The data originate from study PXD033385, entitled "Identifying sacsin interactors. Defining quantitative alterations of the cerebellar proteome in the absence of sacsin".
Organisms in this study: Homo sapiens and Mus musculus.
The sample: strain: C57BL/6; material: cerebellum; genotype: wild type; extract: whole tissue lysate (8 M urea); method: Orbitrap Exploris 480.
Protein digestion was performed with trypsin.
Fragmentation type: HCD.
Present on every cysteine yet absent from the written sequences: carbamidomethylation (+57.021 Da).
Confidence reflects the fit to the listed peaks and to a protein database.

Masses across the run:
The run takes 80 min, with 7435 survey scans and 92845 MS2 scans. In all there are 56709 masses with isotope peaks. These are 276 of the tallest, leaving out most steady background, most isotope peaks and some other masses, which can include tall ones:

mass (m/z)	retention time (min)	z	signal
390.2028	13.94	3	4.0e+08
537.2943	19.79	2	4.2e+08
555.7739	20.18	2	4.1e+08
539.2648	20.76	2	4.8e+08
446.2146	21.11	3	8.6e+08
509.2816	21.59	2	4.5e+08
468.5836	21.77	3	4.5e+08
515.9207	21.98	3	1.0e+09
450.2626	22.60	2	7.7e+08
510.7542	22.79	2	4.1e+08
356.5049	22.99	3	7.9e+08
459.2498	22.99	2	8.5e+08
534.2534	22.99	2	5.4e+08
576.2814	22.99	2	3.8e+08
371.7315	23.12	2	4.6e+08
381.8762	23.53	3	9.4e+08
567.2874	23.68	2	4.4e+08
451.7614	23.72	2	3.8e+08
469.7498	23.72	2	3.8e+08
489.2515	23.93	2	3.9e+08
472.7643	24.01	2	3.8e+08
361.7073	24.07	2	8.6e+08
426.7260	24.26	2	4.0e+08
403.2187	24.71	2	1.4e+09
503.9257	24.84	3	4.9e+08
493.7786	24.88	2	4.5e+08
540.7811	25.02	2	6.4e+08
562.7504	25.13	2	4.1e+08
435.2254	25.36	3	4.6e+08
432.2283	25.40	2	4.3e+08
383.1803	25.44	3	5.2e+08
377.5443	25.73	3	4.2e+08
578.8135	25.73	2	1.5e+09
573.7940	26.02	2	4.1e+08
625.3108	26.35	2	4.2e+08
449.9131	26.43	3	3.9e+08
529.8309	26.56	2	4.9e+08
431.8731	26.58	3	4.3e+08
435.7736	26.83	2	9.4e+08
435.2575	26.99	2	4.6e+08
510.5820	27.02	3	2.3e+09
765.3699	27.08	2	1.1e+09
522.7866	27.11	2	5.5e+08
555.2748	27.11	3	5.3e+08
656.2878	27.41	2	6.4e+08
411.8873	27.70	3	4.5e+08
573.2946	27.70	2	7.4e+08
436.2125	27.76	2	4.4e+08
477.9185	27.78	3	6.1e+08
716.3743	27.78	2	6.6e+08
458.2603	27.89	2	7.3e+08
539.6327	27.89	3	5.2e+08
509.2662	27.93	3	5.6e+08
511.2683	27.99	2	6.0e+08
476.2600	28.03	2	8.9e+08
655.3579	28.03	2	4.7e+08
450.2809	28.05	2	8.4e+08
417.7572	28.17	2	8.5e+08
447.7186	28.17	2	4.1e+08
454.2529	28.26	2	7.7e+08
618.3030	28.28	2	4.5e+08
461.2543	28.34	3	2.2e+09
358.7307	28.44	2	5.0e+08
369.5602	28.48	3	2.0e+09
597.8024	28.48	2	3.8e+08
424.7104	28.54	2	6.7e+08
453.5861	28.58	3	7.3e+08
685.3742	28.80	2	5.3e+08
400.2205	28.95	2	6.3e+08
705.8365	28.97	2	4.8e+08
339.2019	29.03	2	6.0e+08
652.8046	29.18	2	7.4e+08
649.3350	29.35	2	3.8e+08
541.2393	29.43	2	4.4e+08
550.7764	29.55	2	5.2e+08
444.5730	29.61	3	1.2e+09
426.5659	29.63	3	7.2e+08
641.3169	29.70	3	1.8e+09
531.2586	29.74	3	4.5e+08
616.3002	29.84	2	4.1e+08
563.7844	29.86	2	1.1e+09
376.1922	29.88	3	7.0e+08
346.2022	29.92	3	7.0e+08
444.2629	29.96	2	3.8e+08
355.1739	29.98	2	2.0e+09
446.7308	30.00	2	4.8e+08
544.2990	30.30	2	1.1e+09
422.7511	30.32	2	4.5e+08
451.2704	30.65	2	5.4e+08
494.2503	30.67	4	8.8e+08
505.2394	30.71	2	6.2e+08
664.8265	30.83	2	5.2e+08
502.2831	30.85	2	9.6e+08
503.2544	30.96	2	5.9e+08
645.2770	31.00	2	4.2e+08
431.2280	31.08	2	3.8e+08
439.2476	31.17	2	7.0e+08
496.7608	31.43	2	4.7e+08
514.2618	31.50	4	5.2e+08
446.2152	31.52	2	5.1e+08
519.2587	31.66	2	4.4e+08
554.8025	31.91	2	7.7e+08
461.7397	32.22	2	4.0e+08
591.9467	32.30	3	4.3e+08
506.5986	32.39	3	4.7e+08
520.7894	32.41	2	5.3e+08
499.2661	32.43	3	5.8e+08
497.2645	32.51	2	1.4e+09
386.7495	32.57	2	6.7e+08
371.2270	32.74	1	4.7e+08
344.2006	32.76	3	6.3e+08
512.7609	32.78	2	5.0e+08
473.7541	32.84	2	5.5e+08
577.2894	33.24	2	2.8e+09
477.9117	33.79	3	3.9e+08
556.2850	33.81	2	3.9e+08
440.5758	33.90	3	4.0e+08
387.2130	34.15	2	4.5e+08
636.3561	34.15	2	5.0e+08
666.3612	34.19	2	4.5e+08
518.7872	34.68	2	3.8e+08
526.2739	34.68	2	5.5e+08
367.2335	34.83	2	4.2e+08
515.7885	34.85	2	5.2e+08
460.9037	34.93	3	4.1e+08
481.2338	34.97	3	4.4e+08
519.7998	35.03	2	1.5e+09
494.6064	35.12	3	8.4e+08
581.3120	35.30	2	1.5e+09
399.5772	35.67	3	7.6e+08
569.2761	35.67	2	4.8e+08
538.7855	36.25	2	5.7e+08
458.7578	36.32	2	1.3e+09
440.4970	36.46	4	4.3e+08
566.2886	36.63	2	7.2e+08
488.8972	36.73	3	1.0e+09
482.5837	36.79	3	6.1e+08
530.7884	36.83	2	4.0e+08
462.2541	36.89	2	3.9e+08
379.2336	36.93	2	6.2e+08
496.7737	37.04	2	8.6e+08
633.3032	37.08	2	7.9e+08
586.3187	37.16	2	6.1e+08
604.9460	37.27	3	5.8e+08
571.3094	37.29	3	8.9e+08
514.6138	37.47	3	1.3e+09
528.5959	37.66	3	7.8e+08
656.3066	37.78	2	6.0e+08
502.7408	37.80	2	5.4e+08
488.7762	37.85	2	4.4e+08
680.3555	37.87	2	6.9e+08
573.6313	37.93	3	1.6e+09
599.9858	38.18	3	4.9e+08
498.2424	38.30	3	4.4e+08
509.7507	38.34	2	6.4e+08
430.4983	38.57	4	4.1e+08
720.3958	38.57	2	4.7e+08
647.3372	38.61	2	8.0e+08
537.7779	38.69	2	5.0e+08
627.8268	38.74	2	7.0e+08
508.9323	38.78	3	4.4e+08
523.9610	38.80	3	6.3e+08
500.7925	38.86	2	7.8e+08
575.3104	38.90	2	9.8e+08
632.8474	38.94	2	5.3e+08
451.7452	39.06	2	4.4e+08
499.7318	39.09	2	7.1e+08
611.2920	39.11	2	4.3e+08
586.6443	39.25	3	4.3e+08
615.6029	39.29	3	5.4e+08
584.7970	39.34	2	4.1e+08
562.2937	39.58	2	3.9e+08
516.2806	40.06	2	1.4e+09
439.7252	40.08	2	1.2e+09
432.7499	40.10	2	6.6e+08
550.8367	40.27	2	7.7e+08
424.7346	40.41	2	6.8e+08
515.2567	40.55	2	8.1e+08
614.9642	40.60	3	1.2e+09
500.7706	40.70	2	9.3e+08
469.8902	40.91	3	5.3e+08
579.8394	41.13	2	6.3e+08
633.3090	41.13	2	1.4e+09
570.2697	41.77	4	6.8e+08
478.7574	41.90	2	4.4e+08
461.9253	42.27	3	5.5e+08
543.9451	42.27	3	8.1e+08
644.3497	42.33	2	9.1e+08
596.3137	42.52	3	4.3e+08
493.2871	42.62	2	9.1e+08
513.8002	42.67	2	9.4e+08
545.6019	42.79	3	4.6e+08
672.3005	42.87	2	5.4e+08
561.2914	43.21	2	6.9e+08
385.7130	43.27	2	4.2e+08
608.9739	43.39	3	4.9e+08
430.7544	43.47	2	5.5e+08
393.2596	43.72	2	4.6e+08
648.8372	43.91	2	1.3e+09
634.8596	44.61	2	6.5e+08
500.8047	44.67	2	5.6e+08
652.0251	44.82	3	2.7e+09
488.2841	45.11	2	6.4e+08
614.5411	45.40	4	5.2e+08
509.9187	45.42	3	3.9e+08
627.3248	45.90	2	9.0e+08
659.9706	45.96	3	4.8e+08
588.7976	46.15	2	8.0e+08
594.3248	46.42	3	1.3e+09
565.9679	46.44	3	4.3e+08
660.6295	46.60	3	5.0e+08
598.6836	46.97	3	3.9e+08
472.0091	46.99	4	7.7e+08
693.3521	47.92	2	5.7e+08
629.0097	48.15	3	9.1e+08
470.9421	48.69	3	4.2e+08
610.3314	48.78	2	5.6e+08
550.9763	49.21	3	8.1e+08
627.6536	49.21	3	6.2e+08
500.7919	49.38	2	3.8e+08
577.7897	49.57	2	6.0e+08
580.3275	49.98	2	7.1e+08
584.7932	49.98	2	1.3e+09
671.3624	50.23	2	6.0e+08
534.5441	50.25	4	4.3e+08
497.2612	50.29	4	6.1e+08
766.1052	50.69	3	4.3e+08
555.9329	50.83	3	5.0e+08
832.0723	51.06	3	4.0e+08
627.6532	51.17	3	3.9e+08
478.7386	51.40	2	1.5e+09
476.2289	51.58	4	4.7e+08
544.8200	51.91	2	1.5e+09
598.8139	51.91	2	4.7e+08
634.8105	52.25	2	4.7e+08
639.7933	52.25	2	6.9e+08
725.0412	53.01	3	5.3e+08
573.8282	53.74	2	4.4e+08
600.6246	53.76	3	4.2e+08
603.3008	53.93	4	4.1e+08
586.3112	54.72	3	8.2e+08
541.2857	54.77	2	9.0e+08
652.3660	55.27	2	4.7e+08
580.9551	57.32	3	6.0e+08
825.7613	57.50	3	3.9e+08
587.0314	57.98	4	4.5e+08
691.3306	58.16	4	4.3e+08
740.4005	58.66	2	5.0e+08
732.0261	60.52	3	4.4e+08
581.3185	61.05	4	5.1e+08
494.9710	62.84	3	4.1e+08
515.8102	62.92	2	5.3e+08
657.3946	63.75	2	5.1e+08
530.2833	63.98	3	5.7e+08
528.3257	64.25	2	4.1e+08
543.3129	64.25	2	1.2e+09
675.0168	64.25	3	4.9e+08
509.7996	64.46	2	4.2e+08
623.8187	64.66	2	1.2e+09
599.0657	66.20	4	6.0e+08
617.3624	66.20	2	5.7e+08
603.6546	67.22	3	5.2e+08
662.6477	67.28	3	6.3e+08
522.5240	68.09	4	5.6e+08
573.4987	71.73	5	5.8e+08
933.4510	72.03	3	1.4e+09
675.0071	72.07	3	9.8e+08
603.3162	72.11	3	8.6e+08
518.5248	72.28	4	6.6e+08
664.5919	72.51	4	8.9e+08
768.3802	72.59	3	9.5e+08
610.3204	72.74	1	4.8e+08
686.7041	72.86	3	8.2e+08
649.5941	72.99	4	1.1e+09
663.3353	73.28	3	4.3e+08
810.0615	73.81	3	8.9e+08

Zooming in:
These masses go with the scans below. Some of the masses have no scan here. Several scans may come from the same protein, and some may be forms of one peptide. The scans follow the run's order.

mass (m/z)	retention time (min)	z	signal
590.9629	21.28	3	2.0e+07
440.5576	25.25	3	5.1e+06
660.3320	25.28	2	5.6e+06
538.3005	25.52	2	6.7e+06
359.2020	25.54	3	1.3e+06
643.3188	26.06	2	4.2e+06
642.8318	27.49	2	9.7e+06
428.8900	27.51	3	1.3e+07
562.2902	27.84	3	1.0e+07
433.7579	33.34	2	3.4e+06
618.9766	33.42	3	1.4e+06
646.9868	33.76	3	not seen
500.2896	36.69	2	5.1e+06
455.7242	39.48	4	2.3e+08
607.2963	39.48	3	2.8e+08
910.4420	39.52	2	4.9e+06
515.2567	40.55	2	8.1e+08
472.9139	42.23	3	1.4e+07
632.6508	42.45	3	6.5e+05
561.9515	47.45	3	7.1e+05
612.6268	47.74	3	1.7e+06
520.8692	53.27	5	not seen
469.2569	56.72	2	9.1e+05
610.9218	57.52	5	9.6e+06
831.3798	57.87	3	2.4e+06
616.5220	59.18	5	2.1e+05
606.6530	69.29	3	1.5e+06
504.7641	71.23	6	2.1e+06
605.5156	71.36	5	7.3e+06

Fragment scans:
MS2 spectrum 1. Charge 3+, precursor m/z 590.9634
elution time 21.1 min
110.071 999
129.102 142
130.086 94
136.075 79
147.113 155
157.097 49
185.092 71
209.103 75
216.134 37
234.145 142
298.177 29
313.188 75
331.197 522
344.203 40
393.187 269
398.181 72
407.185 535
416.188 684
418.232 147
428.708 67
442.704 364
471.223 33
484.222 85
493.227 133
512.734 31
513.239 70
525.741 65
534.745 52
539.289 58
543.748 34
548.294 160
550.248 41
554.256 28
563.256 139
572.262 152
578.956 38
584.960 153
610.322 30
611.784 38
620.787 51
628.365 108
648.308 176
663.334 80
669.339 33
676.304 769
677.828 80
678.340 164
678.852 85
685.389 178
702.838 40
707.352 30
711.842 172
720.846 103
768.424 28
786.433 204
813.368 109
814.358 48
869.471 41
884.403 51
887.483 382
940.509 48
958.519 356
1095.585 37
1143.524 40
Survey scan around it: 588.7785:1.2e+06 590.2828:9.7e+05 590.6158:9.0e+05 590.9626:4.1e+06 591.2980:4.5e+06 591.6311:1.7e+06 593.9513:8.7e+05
Ranked matches:
* GRSDPYHATTGPLSPSK, very strong
Protein: Gap junction alpha-1 protein (Gja1, P23242)
Peaks accounted for:
110.071: H immonium
676.304: b6
416.188: b4
407.185: b7²⁺
331.197: y3
887.483: y9
442.704: b8²⁺
958.519: y10
786.433: y8
685.389: y7
648.308: a6
711.842: b14-H2O²⁺
548.294: y11²⁺
147.113: y1
584.960: parent-H2O³⁺
572.262: b11²⁺
418.232: y4
129.102: y1-H2O
234.145: y2
563.256: b11-H2O²⁺
493.227: b9²⁺
813.368: b7
628.365: y6
720.846: b14²⁺
130.086: y1-NH3
484.222: b9-H2O²⁺
136.075: Y immonium
209.103: int. HA
313.188: y3-H2O
398.181: b4-H2O
185.092: int. SP
513.239: b5
539.289: y11-H2O²⁺
534.745: b10-H2O²⁺
620.787: b12²⁺
884.403: b8
157.097: y3-H2O²⁺
940.509: y10-H2O
869.471: y9-H2O
1143.524: b11
611.784: b12-H2O²⁺
1095.585: y11
216.134: y2-H2O
543.748: b10²⁺
669.339: y13-H2O²⁺
298.177: int. PLS
768.424: y8-H2O

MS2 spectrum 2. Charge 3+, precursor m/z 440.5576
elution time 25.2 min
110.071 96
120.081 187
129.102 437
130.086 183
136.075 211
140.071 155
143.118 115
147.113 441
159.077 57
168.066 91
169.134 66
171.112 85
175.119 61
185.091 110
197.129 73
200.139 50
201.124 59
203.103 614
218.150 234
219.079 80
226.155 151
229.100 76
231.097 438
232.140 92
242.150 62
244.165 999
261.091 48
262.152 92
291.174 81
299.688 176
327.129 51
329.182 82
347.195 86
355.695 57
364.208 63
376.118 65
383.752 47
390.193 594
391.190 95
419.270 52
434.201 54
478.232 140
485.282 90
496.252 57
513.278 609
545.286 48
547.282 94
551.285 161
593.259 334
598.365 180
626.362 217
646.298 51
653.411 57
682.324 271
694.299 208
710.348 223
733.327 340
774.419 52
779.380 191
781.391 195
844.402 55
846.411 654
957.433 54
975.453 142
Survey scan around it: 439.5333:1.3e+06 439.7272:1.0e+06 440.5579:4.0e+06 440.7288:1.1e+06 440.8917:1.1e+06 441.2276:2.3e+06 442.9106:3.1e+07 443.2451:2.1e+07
Ranked matches:
* LRENLTDMEAK, very strong
Protein: CAP-Gly domain-containing linker protein 1 (Clip1, Q922J3)
Peaks accounted for:
513.278: b4
147.113: y1
129.102: y1-H2O
593.259: y5
218.150: y2
626.362: b5
130.086: y1-NH3
598.365: a5
478.232: y4
485.282: a4
347.195: y3
329.182: y3-H2O
376.118: int. DME
364.208: b6²⁺
201.124: y2-NH3
496.252: b4-NH3
355.695: b6-NH3²⁺
200.139: y2-H2O

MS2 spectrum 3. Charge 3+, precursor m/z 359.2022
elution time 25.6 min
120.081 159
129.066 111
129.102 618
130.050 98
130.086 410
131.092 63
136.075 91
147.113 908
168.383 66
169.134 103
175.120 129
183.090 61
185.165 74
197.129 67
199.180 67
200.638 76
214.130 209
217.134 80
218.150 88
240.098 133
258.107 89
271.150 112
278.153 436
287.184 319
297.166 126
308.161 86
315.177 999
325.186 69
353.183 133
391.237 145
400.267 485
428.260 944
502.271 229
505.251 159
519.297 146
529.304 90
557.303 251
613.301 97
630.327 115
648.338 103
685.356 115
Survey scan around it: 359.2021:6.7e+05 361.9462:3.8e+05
Ranked matches:
* RGTLEQIMK, very strong
Protein: MAP/microtubule affinity-regulating kinase 3 (Mark3, Q03141) (or a close relative)
Peaks accounted for:
315.177: b3
428.260: b4
147.113: y1
129.102: y1-H2O
400.267: a4
278.153: y2
130.086: y1-NH3
287.184: a3
557.303: b5
502.271: y4-NH3
214.130: b2
519.297: y4
391.237: y3
240.098: int. EQ-H2O
297.166: b3-H2O
630.327: y5-H2O
685.356: b6
648.338: y5
529.304: a5
258.107: int. EQ

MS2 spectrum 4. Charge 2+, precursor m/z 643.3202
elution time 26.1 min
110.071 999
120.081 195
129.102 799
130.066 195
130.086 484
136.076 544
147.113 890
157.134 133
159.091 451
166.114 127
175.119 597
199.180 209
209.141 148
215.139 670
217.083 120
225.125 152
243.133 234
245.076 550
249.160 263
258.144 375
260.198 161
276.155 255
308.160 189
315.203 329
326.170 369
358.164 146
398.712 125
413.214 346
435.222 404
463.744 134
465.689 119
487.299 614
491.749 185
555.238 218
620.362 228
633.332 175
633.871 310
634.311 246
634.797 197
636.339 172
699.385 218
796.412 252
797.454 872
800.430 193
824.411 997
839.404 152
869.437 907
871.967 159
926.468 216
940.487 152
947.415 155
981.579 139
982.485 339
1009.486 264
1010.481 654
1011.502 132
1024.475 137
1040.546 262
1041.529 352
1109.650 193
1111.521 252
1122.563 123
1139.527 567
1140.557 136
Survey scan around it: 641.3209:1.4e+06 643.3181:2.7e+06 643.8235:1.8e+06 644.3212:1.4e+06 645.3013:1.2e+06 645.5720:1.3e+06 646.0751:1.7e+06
Ranked matches:
* YLNRNYWEK, very strong
Protein: Hepatocyte growth factor-regulated tyrosine kinase substrate (Hgs, Q99LI8)
Peaks accounted for:
824.411: b6
147.113: y1
129.102: y1-H2O
1010.481: b7
1139.527: b8
136.076: Y immonium
130.086: y1-NH3
159.091: W immonium
258.144: y2-H2O
982.485: a7
1009.486: y7
249.160: a2
276.155: y2
796.412: a6
634.311: parent-H2O²⁺
1122.563: y8

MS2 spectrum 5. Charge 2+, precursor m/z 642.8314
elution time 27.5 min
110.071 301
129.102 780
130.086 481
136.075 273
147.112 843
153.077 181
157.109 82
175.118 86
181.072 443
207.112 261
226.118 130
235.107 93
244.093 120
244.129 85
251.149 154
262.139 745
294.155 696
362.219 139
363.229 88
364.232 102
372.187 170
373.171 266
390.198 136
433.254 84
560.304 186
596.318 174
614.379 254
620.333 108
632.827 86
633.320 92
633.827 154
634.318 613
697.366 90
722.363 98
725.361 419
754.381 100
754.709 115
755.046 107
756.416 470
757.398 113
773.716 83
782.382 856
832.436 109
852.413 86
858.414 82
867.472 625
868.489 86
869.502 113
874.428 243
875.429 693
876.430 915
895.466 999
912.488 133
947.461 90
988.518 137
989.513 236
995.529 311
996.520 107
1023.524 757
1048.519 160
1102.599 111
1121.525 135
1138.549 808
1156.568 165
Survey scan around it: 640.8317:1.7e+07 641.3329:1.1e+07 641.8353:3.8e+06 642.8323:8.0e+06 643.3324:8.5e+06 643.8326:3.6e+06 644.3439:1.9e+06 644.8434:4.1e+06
Ranked matches:
* RLYYEGLQDK, very strong
Protein: Hepatocyte growth factor-regulated tyrosine kinase substrate (Hgs, Q99LI8)
Peaks accounted for:
895.466: b7
782.382: b6
147.112: y1
1138.549: b9
129.102: y1-H2O
1023.524: b8
262.139: y2
867.472: a7
634.318: parent-NH3²⁺
130.086: y1-NH3
725.361: b5
995.529: a8
136.075: Y immonium
373.171: y3-NH3
560.304: y5
596.318: b4
372.187: y3-H2O
633.827: parent-H2O²⁺
390.198: y3
1121.525: b9-NH3
244.093: int. QD
697.366: a5
852.413: y7
244.129: y2-H2O
433.254: b3

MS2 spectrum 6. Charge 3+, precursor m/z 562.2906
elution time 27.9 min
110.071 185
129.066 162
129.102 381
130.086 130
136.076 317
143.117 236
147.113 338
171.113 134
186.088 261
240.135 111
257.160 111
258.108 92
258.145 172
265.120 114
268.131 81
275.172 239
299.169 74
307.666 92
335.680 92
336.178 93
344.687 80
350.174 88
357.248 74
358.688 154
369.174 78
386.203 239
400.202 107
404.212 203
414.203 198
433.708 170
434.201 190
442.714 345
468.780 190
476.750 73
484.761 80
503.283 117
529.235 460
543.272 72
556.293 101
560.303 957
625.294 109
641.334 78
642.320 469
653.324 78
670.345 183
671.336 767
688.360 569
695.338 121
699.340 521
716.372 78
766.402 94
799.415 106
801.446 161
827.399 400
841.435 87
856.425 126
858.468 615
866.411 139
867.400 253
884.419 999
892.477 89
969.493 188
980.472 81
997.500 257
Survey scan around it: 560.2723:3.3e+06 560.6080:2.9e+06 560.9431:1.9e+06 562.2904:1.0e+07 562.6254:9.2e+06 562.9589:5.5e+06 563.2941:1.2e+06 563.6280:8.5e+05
Ranked matches:
* QRDELGQGLQGVEQK, very strong
Protein: Cytoskeleton-associated protein 4 (Ckap4, Q8BMK4)
Peaks accounted for:
884.419: b8
560.303: y5
671.336: y6-NH3
858.468: y8
688.360: y6
699.340: b6
642.320: b5
529.235: b4
827.399: b7
129.102: y1-H2O
442.714: b8²⁺
147.113: y1
186.088: int. GQ
997.500: b9
867.400: b8-NH3
386.203: y3-H2O
275.172: y2
143.117: int. LG-CO
404.212: y3
414.203: b7²⁺
434.201: b8-NH3²⁺
969.493: y9-NH3
670.345: y6-H2O
258.145: y2-NH3
433.708: b8-H2O²⁺
801.446: y7
866.411: b8-H2O
171.113: int. LG
130.086: y1-NH3
856.425: a8
503.283: y4
265.120: b4²⁺
257.160: y2-H2O
625.294: b5-NH3
556.293: parent-H2O³⁺
335.680: y6-H2O²⁺
258.108: int. EQ
350.174: b6²⁺
841.435: y8-NH3
980.472: b9-NH3
344.687: y6²⁺
484.761: y9-H2O²⁺
641.334: b12²⁺
299.169: int. LGQ
543.272: y5-NH3

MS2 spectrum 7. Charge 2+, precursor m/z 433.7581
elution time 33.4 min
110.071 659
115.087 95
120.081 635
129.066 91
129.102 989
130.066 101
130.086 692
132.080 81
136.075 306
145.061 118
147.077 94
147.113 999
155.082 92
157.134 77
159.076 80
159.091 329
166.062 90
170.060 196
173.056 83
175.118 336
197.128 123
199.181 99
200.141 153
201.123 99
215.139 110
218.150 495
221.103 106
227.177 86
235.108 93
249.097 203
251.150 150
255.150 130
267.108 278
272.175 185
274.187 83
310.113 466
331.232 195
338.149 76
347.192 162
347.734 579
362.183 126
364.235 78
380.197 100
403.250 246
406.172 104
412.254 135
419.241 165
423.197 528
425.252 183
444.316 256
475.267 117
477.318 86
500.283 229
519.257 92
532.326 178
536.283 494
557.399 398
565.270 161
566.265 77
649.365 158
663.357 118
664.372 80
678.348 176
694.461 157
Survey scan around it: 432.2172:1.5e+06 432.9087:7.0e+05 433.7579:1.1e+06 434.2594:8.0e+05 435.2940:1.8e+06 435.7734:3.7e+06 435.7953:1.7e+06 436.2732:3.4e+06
Ranked matches:
* [+43.0058]-EHLLLAK, strong
Protein: Elongation factor Tu, mitochondrial (Tufm, Q8BFR5)
Peaks accounted for:
147.113: y1
129.102: y1-H2O
130.086: y1-NH3
110.071: H immonium
347.734: y6²⁺
423.197: b3
218.150: y2
536.283: b4
310.113: b2
557.399: y5
444.316: y4
331.232: y3
649.365: b5
694.461: y6
200.141: y2-H2O
251.150: int. HL
145.061: a1
199.181: int. LL-CO
201.123: y2-NH3
477.318: int. HLLL
227.177: int. LL
173.056: b1
364.235: int. HLL

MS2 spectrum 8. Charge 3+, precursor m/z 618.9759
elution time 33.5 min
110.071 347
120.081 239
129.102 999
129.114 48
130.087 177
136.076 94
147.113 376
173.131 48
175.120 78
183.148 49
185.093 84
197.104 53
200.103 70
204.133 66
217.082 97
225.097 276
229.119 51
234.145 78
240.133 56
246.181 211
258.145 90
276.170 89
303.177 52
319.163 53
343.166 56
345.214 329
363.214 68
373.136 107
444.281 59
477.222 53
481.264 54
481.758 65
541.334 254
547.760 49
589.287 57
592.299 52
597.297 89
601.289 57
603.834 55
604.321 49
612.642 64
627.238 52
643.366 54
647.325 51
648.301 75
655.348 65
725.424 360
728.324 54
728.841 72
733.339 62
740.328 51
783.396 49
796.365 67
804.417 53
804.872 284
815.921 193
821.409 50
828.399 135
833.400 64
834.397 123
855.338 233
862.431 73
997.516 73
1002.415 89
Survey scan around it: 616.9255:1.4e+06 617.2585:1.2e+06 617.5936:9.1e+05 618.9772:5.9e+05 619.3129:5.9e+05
Ranked matches:
* SHSEEGLDFKPSPPLSK, very strong
Protein: Calmin (Clmn, Q8C5W0)
Peaks accounted for:
129.102: y1-H2O
147.113: y1
725.424: y7
110.071: H immonium
225.097: b2
541.334: y5
120.081: F immonium
855.338: b8
815.921: y15²⁺
130.087: y1-NH3
1002.415: b9
234.145: y2
363.214: y7²⁺
444.281: y4
643.366: y12²⁺
197.104: a2
627.238: b6
740.328: b7

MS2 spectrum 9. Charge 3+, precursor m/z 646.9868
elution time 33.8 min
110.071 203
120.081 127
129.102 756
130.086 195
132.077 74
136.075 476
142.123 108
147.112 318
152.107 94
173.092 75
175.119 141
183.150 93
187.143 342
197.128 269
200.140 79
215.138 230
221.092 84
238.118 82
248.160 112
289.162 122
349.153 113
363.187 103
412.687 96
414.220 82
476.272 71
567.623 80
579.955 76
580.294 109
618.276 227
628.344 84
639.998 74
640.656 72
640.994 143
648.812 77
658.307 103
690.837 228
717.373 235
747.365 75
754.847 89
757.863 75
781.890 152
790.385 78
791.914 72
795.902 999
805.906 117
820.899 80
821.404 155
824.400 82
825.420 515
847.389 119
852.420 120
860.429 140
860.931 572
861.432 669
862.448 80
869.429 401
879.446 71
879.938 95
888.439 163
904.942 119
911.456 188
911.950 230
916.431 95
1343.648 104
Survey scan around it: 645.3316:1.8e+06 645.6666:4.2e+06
Ranked matches:
* YGQPIPRVEYTEEETK, strong
Protein: Tryptophan 5-hydroxylase 2 (Tph2, Q8CGV2)
Peaks accounted for:
795.902: y13²⁺
129.102: y1-H2O
136.075: Y immonium
147.112: y1
690.837: y11²⁺
130.086: y1-NH3
888.439: y15²⁺
781.890: b13²⁺
640.994: parent-H2O³⁺
349.153: b3
248.160: y2
879.938: y15-NH3²⁺
221.092: b2
747.365: y12²⁺
879.446: y15-H2O²⁺

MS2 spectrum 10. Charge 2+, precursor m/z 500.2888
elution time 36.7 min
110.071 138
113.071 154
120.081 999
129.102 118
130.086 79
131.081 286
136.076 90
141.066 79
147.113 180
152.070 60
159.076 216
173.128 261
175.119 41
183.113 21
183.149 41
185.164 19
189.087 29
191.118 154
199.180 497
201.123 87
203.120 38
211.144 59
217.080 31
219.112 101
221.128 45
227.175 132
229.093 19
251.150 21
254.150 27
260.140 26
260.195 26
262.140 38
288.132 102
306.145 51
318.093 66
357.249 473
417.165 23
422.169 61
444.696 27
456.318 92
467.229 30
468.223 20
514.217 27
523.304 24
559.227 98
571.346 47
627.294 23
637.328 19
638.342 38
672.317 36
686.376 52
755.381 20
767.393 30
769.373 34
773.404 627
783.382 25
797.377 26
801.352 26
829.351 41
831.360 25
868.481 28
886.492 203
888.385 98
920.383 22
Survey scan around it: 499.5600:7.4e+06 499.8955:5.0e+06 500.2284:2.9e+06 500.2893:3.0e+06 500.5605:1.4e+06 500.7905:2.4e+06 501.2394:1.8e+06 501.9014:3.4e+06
Ranked matches:
* ILSDDVPIK, very strong
Protein: UV excision repair protein RAD23 homolog A (Rad23a, P54726)
Peaks accounted for:
773.404: y7
199.180: a2
357.249: y3
886.492: y8
147.113: y1
227.175: b2
129.102: y1-H2O
456.318: y4
130.086: y1-NH3
318.093: int. SDD
686.376: y6
571.346: y5
868.481: y8-H2O
260.195: y2

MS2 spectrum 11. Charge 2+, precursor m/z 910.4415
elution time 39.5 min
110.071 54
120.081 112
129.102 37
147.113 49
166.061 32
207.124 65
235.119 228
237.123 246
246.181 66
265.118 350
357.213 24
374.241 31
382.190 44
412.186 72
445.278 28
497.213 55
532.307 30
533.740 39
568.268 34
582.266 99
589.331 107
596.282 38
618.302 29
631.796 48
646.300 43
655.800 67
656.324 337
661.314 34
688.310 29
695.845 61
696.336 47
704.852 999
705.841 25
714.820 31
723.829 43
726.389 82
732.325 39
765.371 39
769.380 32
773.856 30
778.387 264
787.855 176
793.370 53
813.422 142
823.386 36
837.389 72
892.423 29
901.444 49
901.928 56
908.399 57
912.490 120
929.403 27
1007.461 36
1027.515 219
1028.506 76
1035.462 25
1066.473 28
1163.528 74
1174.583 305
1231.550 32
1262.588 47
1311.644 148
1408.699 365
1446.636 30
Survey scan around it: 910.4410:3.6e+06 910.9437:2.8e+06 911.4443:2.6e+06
Ranked matches:
* TYFPHFDVSHGSAQVK, very strong
Protein: Hemoglobin subunit alpha (Hba, P01942) (or a close relative)
Peaks accounted for:
704.852: y13²⁺
1408.699: y13
265.118: b2
656.324: y12²⁺
1174.583: y11
778.387: y14²⁺
237.123: a2
235.119: int. PH
1027.515: y10
787.855: b14²⁺
1311.644: y12
813.422: y8
912.490: y9
120.081: F immonium
589.331: y6
726.389: y7
837.389: b15²⁺
412.186: b3
246.181: y2
207.124: int. PH-CO
695.845: y13-H2O²⁺
908.399: b7
901.928: parent-NH3²⁺
497.213: int. PHFD
110.071: H immonium
793.370: b6
147.113: y1
901.444: parent-H2O²⁺
696.336: y13-NH3²⁺
382.190: int. FPH
646.300: b5
723.829: b13²⁺
765.371: a6
596.282: int. PHFDV
129.102: y1-H2O
1007.461: b8
769.380: y14-H2O²⁺
1231.550: b10
714.820: b13-H2O²⁺
374.241: y3
532.307: y5
1446.636: b13
688.310: b12²⁺
618.302: a5
445.278: y4
357.213: y3-NH3

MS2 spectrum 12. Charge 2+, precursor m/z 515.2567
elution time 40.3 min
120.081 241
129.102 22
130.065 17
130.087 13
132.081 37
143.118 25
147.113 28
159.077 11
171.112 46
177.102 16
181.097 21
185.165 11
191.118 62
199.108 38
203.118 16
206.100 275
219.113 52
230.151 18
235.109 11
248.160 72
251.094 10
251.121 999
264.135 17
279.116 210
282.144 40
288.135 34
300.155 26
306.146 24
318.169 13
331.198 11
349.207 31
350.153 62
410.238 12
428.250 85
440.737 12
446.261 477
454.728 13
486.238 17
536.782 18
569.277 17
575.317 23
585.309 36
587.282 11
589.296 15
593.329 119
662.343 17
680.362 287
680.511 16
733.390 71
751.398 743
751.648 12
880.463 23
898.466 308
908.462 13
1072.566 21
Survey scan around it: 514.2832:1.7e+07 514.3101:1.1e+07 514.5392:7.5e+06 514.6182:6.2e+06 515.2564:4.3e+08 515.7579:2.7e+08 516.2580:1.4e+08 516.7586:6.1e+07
Ranked matches:
* MFASFPTTK, very strong
Protein: Hemoglobin subunit alpha (Hba, P01942) (or a close relative)
Peaks accounted for:
251.121: a2
751.398: y7
446.261: y4
898.466: y8
680.362: y6
120.081: F immonium
279.116: b2
593.329: y5
428.250: y4-H2O
248.160: y2
733.390: y7-H2O
350.153: b3
191.118: int. FA-CO
219.113: int. FA
171.112: int. PT-CO
282.144: int. PTT-H2O
199.108: int. PT
288.135: int. FAS-H2O
349.207: y3
147.113: y1
300.155: int. PTT
306.146: int. FAS
880.463: y8-H2O
575.317: y5-H2O
129.102: y1-H2O
181.097: int. PT-H2O
230.151: y2-H2O
130.087: y1-NH3
331.198: y3-H2O
235.109: int. SF
159.077: int. AS

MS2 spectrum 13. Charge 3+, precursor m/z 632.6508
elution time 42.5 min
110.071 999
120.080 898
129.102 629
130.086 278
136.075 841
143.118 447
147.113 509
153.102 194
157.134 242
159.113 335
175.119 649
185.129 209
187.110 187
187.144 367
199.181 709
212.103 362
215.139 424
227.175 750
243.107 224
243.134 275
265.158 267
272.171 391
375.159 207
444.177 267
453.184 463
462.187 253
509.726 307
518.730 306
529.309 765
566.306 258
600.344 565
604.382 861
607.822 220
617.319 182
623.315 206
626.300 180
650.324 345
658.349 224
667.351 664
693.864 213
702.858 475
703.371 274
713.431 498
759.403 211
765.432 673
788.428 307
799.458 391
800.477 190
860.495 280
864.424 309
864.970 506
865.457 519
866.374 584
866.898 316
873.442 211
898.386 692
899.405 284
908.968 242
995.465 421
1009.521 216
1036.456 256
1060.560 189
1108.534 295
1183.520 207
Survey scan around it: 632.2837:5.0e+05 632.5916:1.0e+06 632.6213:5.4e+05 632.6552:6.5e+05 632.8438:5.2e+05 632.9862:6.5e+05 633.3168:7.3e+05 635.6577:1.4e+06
Ranked matches:
* HMDHVESSLFIAPGTVR, strong
Protein: Calmin (Clmn, Q8C5W0)
Peaks accounted for:
110.071: H immonium
120.080: F immonium
529.309: y5
175.119: y1
600.344: y6
713.431: y7
453.184: b8-H2O²⁺
509.726: b9-H2O²⁺
518.730: b9²⁺
860.495: y8
265.158: y5²⁺
1036.456: b9
462.187: b8²⁺
375.159: b6²⁺
1183.520: b10

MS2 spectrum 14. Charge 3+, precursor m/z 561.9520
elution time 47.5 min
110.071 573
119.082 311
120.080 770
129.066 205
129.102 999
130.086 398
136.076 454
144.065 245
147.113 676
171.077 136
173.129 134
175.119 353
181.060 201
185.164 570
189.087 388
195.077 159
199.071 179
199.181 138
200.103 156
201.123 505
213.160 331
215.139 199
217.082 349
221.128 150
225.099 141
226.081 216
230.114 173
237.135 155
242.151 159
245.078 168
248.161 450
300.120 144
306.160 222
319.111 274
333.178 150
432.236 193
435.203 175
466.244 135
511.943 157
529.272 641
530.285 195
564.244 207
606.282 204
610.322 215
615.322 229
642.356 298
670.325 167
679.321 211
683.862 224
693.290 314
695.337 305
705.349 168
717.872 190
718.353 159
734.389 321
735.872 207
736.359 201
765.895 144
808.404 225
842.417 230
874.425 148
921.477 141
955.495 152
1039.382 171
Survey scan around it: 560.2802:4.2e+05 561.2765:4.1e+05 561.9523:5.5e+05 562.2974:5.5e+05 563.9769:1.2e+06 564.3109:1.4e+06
Ranked matches:
* DTTFAQVLKDDTTTK, very strong
Protein: CCR4-NOT transcription complex subunit 9 (Cnot9, Q9JKY0)
Peaks accounted for:
129.102: y1-H2O
120.080: F immonium
147.113: y1
248.161: y2
130.086: y1-NH3
189.087: a2
217.082: b2
734.389: y13²⁺
808.404: y7
683.862: y12²⁺
610.322: y11²⁺
199.071: b2-H2O
300.120: b3-H2O
921.477: y8

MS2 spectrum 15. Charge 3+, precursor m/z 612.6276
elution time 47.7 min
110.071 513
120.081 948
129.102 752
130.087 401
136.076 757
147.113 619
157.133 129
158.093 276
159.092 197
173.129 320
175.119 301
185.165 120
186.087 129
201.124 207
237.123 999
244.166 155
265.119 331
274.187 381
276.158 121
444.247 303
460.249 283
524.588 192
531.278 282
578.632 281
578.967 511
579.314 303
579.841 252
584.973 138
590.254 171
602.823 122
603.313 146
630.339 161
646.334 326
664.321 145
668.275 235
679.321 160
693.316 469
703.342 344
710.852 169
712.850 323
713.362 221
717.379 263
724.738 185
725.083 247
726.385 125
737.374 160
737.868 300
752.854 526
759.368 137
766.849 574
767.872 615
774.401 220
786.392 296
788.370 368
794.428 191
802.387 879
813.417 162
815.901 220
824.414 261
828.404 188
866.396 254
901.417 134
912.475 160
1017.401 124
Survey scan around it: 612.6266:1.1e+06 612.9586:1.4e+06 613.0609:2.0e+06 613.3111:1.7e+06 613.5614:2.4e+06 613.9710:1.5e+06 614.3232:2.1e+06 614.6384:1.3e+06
Ranked matches:
* TYFPH[+15.9949]FDVSHGSAQVK, very weak
Protein: Hemoglobin subunit alpha (Hba, P01942) (or a close relative), if the peptide is right
Peaks accounted for:
237.123: a2
120.081: F immonium
136.076: Y immonium
129.102: y1-H2O
147.113: y1
110.071: H immonium
130.087: y1-NH3
265.119: b2
712.850: y13²⁺
786.392: y14²⁺
524.588: y14³⁺
813.417: y8
912.475: y9
664.321: y12²⁺
726.385: y7

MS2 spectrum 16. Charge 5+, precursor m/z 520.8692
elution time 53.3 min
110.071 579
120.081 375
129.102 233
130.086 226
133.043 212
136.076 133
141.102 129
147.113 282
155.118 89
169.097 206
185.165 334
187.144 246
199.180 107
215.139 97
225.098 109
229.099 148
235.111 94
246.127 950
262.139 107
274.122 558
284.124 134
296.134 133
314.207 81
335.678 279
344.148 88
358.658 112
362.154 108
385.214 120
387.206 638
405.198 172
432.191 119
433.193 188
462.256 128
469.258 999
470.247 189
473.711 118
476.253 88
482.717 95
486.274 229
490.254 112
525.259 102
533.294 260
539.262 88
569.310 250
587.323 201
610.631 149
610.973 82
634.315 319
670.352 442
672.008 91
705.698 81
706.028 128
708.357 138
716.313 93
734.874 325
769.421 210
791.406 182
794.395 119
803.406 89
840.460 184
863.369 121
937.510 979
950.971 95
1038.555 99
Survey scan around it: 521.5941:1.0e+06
Ranked matches:
* CLLVTLASHHPADFTPAVHASLDK, very strong
Protein: Hemoglobin subunit alpha (Hba, P01942) (or a close relative)
Peaks accounted for:
469.258: y9²⁺
937.510: y9
246.127: a2
387.206: b3
110.071: H immonium
274.122: b2
670.352: y6
120.081: F immonium
734.874: y14²⁺
634.315: y18³⁺
147.113: y1
335.678: y6²⁺
533.294: y5
569.310: b5-H2O
187.144: int. TL-CO
129.102: y1-H2O
486.274: b4
130.086: y1-NH3
133.043: a1
769.421: y7
169.097: int. PA
587.323: b5
433.193: int. ASHH
840.460: y8
610.631: y17³⁺
708.357: b13²⁺
284.124: int. PAD
296.134: int. ASH
141.102: int. PA-CO
462.256: y4
706.028: y20³⁺ 13C
385.214: y7²⁺
794.395: y15-H2O²⁺
490.254: y14³⁺
225.098: int. SH
362.154: int. SHH
262.139: y2
1038.555: y10
215.139: int. TL
950.971: y18²⁺
672.008: y19³⁺
803.406: y15²⁺
344.148: int. SHH-H2O
705.698: y20³⁺
314.207: int. LVT

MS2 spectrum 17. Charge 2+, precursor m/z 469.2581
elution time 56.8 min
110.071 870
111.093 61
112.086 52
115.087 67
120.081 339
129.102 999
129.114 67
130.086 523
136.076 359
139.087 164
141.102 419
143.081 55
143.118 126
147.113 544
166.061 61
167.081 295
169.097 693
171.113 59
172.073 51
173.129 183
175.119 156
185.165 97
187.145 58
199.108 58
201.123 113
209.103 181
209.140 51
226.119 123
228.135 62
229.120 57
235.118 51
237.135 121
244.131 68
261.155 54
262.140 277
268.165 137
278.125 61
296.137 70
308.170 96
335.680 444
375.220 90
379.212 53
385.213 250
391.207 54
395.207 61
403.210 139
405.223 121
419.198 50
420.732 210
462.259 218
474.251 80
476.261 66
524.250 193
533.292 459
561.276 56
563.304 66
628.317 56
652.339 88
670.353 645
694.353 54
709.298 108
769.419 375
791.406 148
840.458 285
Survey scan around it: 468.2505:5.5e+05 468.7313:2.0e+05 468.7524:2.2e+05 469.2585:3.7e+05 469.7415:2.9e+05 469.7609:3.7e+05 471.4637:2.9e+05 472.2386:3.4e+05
Against scan 16, this peptide measures about 1662.81 Da lighter. Shared peaks include that scan's y2, y4, y5, y6, y6²⁺, y7, y7²⁺ and y8.
Ranked matches:
* PAVHASLDK, very strong
Protein: Hemoglobin subunit alpha (Hba, P01942) (or a close relative)
Peaks accounted for:
129.102: y1-H2O
110.071: H immonium
169.097: b2
670.353: y6
147.113: y1
130.086: y1-NH3
533.292: y5
335.680: y6²⁺
141.102: a2
769.419: y7
840.458: y8
262.140: y2
385.213: y7²⁺
462.259: y4
420.732: y8²⁺
173.129: int. SL-CO
209.103: int. HA
791.406: b8
268.165: b3
143.118: int. AV-CO
405.223: b4
237.135: int. VH
201.123: int. SL
308.170: int. AVH
375.220: y3
652.339: y6-H2O
296.137: int. HAS
244.131: y2-H2O
476.261: b5
395.207: int. VHAS
278.125: int. HAS-H2O
171.113: int. AV
229.120: int. LD
379.212: int. AVHA
209.140: int. VH-CO

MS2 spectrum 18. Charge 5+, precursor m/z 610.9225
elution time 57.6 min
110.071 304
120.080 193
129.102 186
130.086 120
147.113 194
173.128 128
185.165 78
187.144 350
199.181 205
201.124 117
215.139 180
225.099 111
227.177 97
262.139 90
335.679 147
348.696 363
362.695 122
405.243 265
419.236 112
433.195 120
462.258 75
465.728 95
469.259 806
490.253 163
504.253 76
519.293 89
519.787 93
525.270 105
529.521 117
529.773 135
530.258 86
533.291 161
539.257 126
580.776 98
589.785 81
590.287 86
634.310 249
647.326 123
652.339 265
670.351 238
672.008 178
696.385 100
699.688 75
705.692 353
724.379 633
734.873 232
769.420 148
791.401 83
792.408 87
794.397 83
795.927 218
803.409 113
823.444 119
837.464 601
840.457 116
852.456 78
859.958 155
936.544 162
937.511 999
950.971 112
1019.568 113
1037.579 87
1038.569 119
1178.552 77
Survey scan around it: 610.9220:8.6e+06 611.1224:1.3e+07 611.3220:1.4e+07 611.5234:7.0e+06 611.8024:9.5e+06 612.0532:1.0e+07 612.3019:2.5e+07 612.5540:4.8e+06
Relative to scan 16, the neutral mass is about 450.27 Da heavier. Recurring here: that scan's y10, y14²⁺, y14³⁺, y15²⁺, y18²⁺, y18³⁺, y19³⁺ and y20³⁺. Shifted by that mass: scan 16's b2 to 724.379 (b6 here), b3 to 837.464 (b7 here), b4 to 936.544 (b8 here), b5 to 1037.579 (b9 here).
Ranked matches:
* LLSHCLLVTLASHHPADFTPAVHASLDK, very strong
Protein: Hemoglobin subunit alpha (Hba, P01942) (or a close relative)
Peaks accounted for:
937.511: y9
469.259: y9²⁺
724.379: b6
837.464: b7
705.692: y20³⁺
187.144: int. TL-CO
110.071: H immonium
652.339: y6-H2O
634.310: y18³⁺
670.351: y6
734.873: y14²⁺
199.181: a2
147.113: y1
120.080: F immonium
129.102: y1-H2O
215.139: int. TL
672.008: y19³⁺
490.253: y14³⁺
936.544: b8
533.291: y5
769.420: y7
335.679: y6²⁺
173.128: int. LS-CO
362.695: b6²⁺
433.195: int. ASHH
130.086: y1-NH3
1038.569: y10
201.124: int. LS
840.457: y8
1019.568: b9-H2O
803.409: y15²⁺
950.971: y18²⁺
419.236: b7²⁺
225.099: int. SH
696.385: a6
227.177: b2
519.787: y10²⁺
262.139: y2
519.293: b9²⁺
1037.579: b9
794.397: y15-H2O²⁺
462.258: y4

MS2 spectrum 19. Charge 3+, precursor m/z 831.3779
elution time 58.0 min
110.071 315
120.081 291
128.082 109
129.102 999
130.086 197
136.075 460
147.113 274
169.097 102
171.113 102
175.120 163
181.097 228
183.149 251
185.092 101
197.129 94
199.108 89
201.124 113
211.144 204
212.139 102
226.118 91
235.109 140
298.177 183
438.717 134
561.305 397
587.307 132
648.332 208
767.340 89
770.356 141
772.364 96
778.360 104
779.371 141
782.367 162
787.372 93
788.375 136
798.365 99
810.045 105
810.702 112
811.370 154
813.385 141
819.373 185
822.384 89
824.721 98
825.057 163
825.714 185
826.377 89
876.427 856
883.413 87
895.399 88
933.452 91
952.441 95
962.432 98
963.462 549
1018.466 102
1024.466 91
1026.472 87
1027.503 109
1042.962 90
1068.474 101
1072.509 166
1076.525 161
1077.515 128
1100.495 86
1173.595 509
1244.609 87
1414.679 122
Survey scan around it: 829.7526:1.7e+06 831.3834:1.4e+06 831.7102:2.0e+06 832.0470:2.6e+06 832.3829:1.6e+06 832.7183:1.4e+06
Ranked matches:
* YAYFNGCSSPTAPLSPMSPPGYK, strong
Protein: Gap junction alpha-1 protein (Gja1, P23242)
Peaks accounted for:
129.102: y1-H2O
876.427: y8
963.462: y9
1173.595: y11
136.075: Y immonium
561.305: y5
120.081: F immonium
147.113: y1
183.149: int. PL-CO
181.097: int. PT-H2O
648.332: y6
211.144: int. PL
130.086: y1-NH3
825.714: parent-NH3³⁺
298.177: int. PLS
1076.525: y10
779.371: y7
235.109: b2
438.717: y8²⁺
587.307: y11²⁺
201.124: int. LS
171.113: int. PT-CO
169.097: int. AP
185.092: int. SP
199.108: int. PT

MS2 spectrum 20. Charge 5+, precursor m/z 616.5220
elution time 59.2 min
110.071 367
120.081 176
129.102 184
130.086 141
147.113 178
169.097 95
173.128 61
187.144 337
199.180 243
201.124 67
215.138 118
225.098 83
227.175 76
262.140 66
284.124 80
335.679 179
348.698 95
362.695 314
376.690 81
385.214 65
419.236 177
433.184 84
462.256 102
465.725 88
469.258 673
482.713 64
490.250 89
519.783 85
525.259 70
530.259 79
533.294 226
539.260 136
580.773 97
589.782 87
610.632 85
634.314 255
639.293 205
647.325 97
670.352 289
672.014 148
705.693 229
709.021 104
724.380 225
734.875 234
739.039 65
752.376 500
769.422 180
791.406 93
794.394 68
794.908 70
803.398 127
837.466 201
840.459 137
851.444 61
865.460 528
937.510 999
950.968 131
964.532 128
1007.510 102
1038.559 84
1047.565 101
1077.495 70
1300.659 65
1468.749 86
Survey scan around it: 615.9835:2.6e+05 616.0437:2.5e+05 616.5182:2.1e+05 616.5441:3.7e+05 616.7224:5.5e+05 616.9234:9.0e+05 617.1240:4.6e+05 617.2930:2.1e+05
Against scan 18, this peptide measures about 28.00 Da heavier. Shared peaks include that scan's y10²⁺, y14²⁺, y14³⁺, y15²⁺, y18²⁺, y18³⁺, y19³⁺ and y20³⁺. Moved by the same mass, divided by the ion's charge: scan 18's b6 to 752.376, b6²⁺ to 376.690, b7 to 865.460, b8 to 964.532.
Ranked matches:
* LLS[+27.9949]HCLLVTLASHHPADFTPAVHASLDK, weak
* [+27.9949]-LLSHCLLVTLASHHPADFTPAVHASLDK, very weak
Positional isomers that this scan does not fully resolve.
Protein: Hemoglobin subunit alpha (Hba, P01942) (or a close relative)
Peaks accounted for under the best match:
937.510: y9
469.258: y9²⁺
865.460: b7
752.376: b6
110.071: H immonium
187.144: int. TL-CO
670.352: y6
634.314: y18³⁺
199.180: a2
734.875: y14²⁺
705.693: y20³⁺
533.294: y5
724.380: a6
639.293: b5
837.466: a7
129.102: y1-H2O
769.422: y7
335.679: y6²⁺
147.113: y1
120.081: F immonium
672.014: y19³⁺
130.086: y1-NH3
840.459: y8
950.968: y18²⁺
964.532: b8
803.398: y15²⁺
215.138: int. TL
1007.510: y19²⁺
462.256: y4
1047.565: b9-H2O
169.097: int. PA
490.250: y14³⁺
1468.749: y14
519.783: y10²⁺
610.632: y17³⁺
1038.559: y10
225.098: int. SH
376.690: b6²⁺
284.124: int. PAD
227.175: b2
794.394: y15-H2O²⁺
201.124: int. VT
262.140: y2
385.214: y7²⁺
1300.659: y12
173.128: int. VT-CO

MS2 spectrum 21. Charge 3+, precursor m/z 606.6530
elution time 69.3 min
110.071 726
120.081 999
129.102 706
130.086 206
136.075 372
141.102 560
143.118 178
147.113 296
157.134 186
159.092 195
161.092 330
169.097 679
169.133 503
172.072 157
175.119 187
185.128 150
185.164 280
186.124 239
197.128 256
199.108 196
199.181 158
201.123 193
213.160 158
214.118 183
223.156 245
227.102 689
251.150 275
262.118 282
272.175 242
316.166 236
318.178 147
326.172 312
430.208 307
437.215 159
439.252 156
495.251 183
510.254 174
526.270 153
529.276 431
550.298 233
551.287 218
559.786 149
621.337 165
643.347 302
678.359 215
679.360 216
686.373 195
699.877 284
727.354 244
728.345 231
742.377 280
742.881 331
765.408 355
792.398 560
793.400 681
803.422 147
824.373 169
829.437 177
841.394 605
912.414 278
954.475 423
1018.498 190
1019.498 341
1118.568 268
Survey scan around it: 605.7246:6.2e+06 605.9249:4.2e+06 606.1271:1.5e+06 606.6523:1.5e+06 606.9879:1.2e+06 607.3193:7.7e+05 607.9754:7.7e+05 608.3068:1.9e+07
Ranked matches:
* KLSEVEESINRLMQAA, moderate
Protein: COMM domain-containing protein 1 (Commd1, Q8K4M5), if the peptide is right
Peaks accounted for:
765.408: b13²⁺
161.092: y2
643.347: b11²⁺
699.877: b12²⁺
686.373: b6
829.437: b14²⁺
803.422: y7

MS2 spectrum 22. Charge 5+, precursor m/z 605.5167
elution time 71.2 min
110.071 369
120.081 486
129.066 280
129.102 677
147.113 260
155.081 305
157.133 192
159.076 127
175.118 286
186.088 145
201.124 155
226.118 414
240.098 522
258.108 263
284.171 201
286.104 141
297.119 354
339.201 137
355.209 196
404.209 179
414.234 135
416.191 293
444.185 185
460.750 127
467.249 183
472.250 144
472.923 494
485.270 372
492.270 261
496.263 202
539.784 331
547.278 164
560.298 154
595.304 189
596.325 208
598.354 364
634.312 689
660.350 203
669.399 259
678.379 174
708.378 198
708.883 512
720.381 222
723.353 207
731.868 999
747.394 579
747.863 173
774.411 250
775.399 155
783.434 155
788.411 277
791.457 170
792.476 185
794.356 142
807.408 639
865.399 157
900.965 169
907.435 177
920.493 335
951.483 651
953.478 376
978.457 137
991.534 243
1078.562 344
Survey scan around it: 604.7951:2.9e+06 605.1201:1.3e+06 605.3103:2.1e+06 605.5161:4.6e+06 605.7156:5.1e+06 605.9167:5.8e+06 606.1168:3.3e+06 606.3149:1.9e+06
Ranked matches:
* VADALTLATQHLDDLPASLSALSDLHAHK, strong
Protein: a variant or close relative of Hemoglobin subunit alpha (Hba, P01942)
Peaks accounted for:
129.102: y1-H2O
807.408: y7
110.071: H immonium
1078.562: y10
920.493: y8
539.784: y10²⁺
258.108: int. ADA
492.270: y4
147.113: y1
991.534: y9
720.381: y6
596.325: y11²⁺
496.263: y9²⁺
284.171: y2
355.209: y3
404.209: y7²⁺
414.234: int. LATQ
460.750: y8²⁺

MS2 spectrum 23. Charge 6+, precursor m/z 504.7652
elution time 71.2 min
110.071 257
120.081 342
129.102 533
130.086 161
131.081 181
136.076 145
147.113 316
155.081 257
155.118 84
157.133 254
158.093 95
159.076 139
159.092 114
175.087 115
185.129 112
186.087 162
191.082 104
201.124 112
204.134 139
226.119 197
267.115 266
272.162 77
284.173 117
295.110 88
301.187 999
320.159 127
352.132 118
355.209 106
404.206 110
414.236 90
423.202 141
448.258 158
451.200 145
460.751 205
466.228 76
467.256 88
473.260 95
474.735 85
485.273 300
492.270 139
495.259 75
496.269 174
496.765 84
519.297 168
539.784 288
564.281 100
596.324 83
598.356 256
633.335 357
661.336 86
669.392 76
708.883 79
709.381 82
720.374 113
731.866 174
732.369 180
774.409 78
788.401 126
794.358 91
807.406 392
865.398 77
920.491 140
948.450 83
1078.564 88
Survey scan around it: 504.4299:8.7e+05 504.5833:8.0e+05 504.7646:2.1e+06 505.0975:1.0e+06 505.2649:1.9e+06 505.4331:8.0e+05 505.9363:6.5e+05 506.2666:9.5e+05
The same neutral mass as scan 22, at another charge and at about the same time. Recurring here: that scan's y7, y7²⁺, y8, y8²⁺, y9²⁺, y10, y10²⁺ and y11²⁺.
Ranked matches:
* VADALTLATQHLDDLPASLSALSDLHAHK, strong
Protein: a variant or close relative of Hemoglobin subunit alpha (Hba, P01942)
Peaks accounted for:
129.102: y1-H2O
807.406: y7
147.113: y1
539.784: y10²⁺
110.071: H immonium
460.751: y8²⁺
496.269: y9²⁺
130.086: y1-NH3
920.491: y8
492.270: y4
284.173: y2
720.374: y6
404.206: y7²⁺
355.209: y3
414.236: int. LATQ
1078.564: y10
596.324: y11²⁺
272.162: int. ASL

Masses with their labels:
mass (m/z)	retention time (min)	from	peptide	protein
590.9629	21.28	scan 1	GRSDPYHATTGPLSPSK	Gja1
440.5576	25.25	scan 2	LRENLTDMEAK	Clip1
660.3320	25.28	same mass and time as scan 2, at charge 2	LRENLTDMEAK	Clip1
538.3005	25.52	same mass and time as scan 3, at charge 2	RGTLEQIMK	Mark3 (or a close relative)
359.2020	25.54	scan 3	RGTLEQIMK	Mark3 (or a close relative)
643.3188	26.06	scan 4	YLNRNYWEK	Hgs
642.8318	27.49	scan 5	RLYYEGLQDK	Hgs
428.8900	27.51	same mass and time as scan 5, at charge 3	RLYYEGLQDK	Hgs
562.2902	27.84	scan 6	QRDELGQGLQGVEQK	Ckap4
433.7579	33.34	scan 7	[+43.0058]-EHLLLAK	Tufm
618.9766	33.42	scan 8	SHSEEGLDFKPSPPLSK	Clmn
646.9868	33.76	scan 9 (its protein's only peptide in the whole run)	YGQPIPRVEYTEEETK	Tph2 (rests on one peptide)
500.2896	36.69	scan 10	ILSDDVPIK	Rad23a
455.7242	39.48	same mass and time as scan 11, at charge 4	TYFPHFDVSHGSAQVK	Hba (or a close relative)
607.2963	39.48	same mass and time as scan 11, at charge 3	TYFPHFDVSHGSAQVK	Hba (or a close relative)
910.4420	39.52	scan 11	TYFPHFDVSHGSAQVK	Hba (or a close relative)
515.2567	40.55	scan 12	MFASFPTTK	Hba (or a close relative)
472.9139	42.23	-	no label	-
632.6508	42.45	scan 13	HMDHVESSLFIAPGTVR	Clmn
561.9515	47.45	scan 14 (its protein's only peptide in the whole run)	DTTFAQVLKDDTTTK	Cnot9 (rests on one peptide)
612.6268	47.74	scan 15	TYFPH[+15.9949]FDVSHGSAQVK (only a guess)	Hba (or a close relative), if the peptide is right
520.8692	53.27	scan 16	CLLVTLASHHPADFTPAVHASLDK	Hba (or a close relative)
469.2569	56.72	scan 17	PAVHASLDK	Hba (or a close relative)
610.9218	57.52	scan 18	LLSHCLLVTLASHHPADFTPAVHASLDK	Hba (or a close relative)
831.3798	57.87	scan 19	YAYFNGCSSPTAPLSPMSPPGYK	Gja1
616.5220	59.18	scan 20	LLS[+27.9949]HCLLVTLASHHPADFTPAVHASLDK (site uncertain)	Hba (or a close relative)
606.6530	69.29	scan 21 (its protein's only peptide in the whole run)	KLSEVEESINRLMQAA (uncertain)	Commd1, if the peptide is right (rests on one peptide)
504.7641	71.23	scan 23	VADALTLATQHLDDLPASLSALSDLHAHK	a variant or close relative of Hba
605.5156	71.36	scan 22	VADALTLATQHLDDLPASLSALSDLHAHK	a variant or close relative of Hba

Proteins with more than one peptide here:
- Scans 1 and 19: 2 peptides of Gap junction alpha-1 protein (Gja1, P23242). These scans cover residues 242-258 and 265-287 of its 382 residues.
- Scans 4 and 5: 2 peptides of Hepatocyte growth factor-regulated tyrosine kinase substrate (Hgs, Q99LI8). These scans cover residues 329-337 and 462-471 of its 775 residues.
- Scans 8 and 13: 2 peptides of Calmin (Clmn, Q8C5W0). These scans cover residues 713-729 and 888-904 of its 1052 residues.
- Scans 11, 12, 16, 17, 18, 20, 22 and 23: 6 peptides of Hemoglobin subunit alpha (Hba, P01942) or of its close relatives. Scan 15 may belong here too.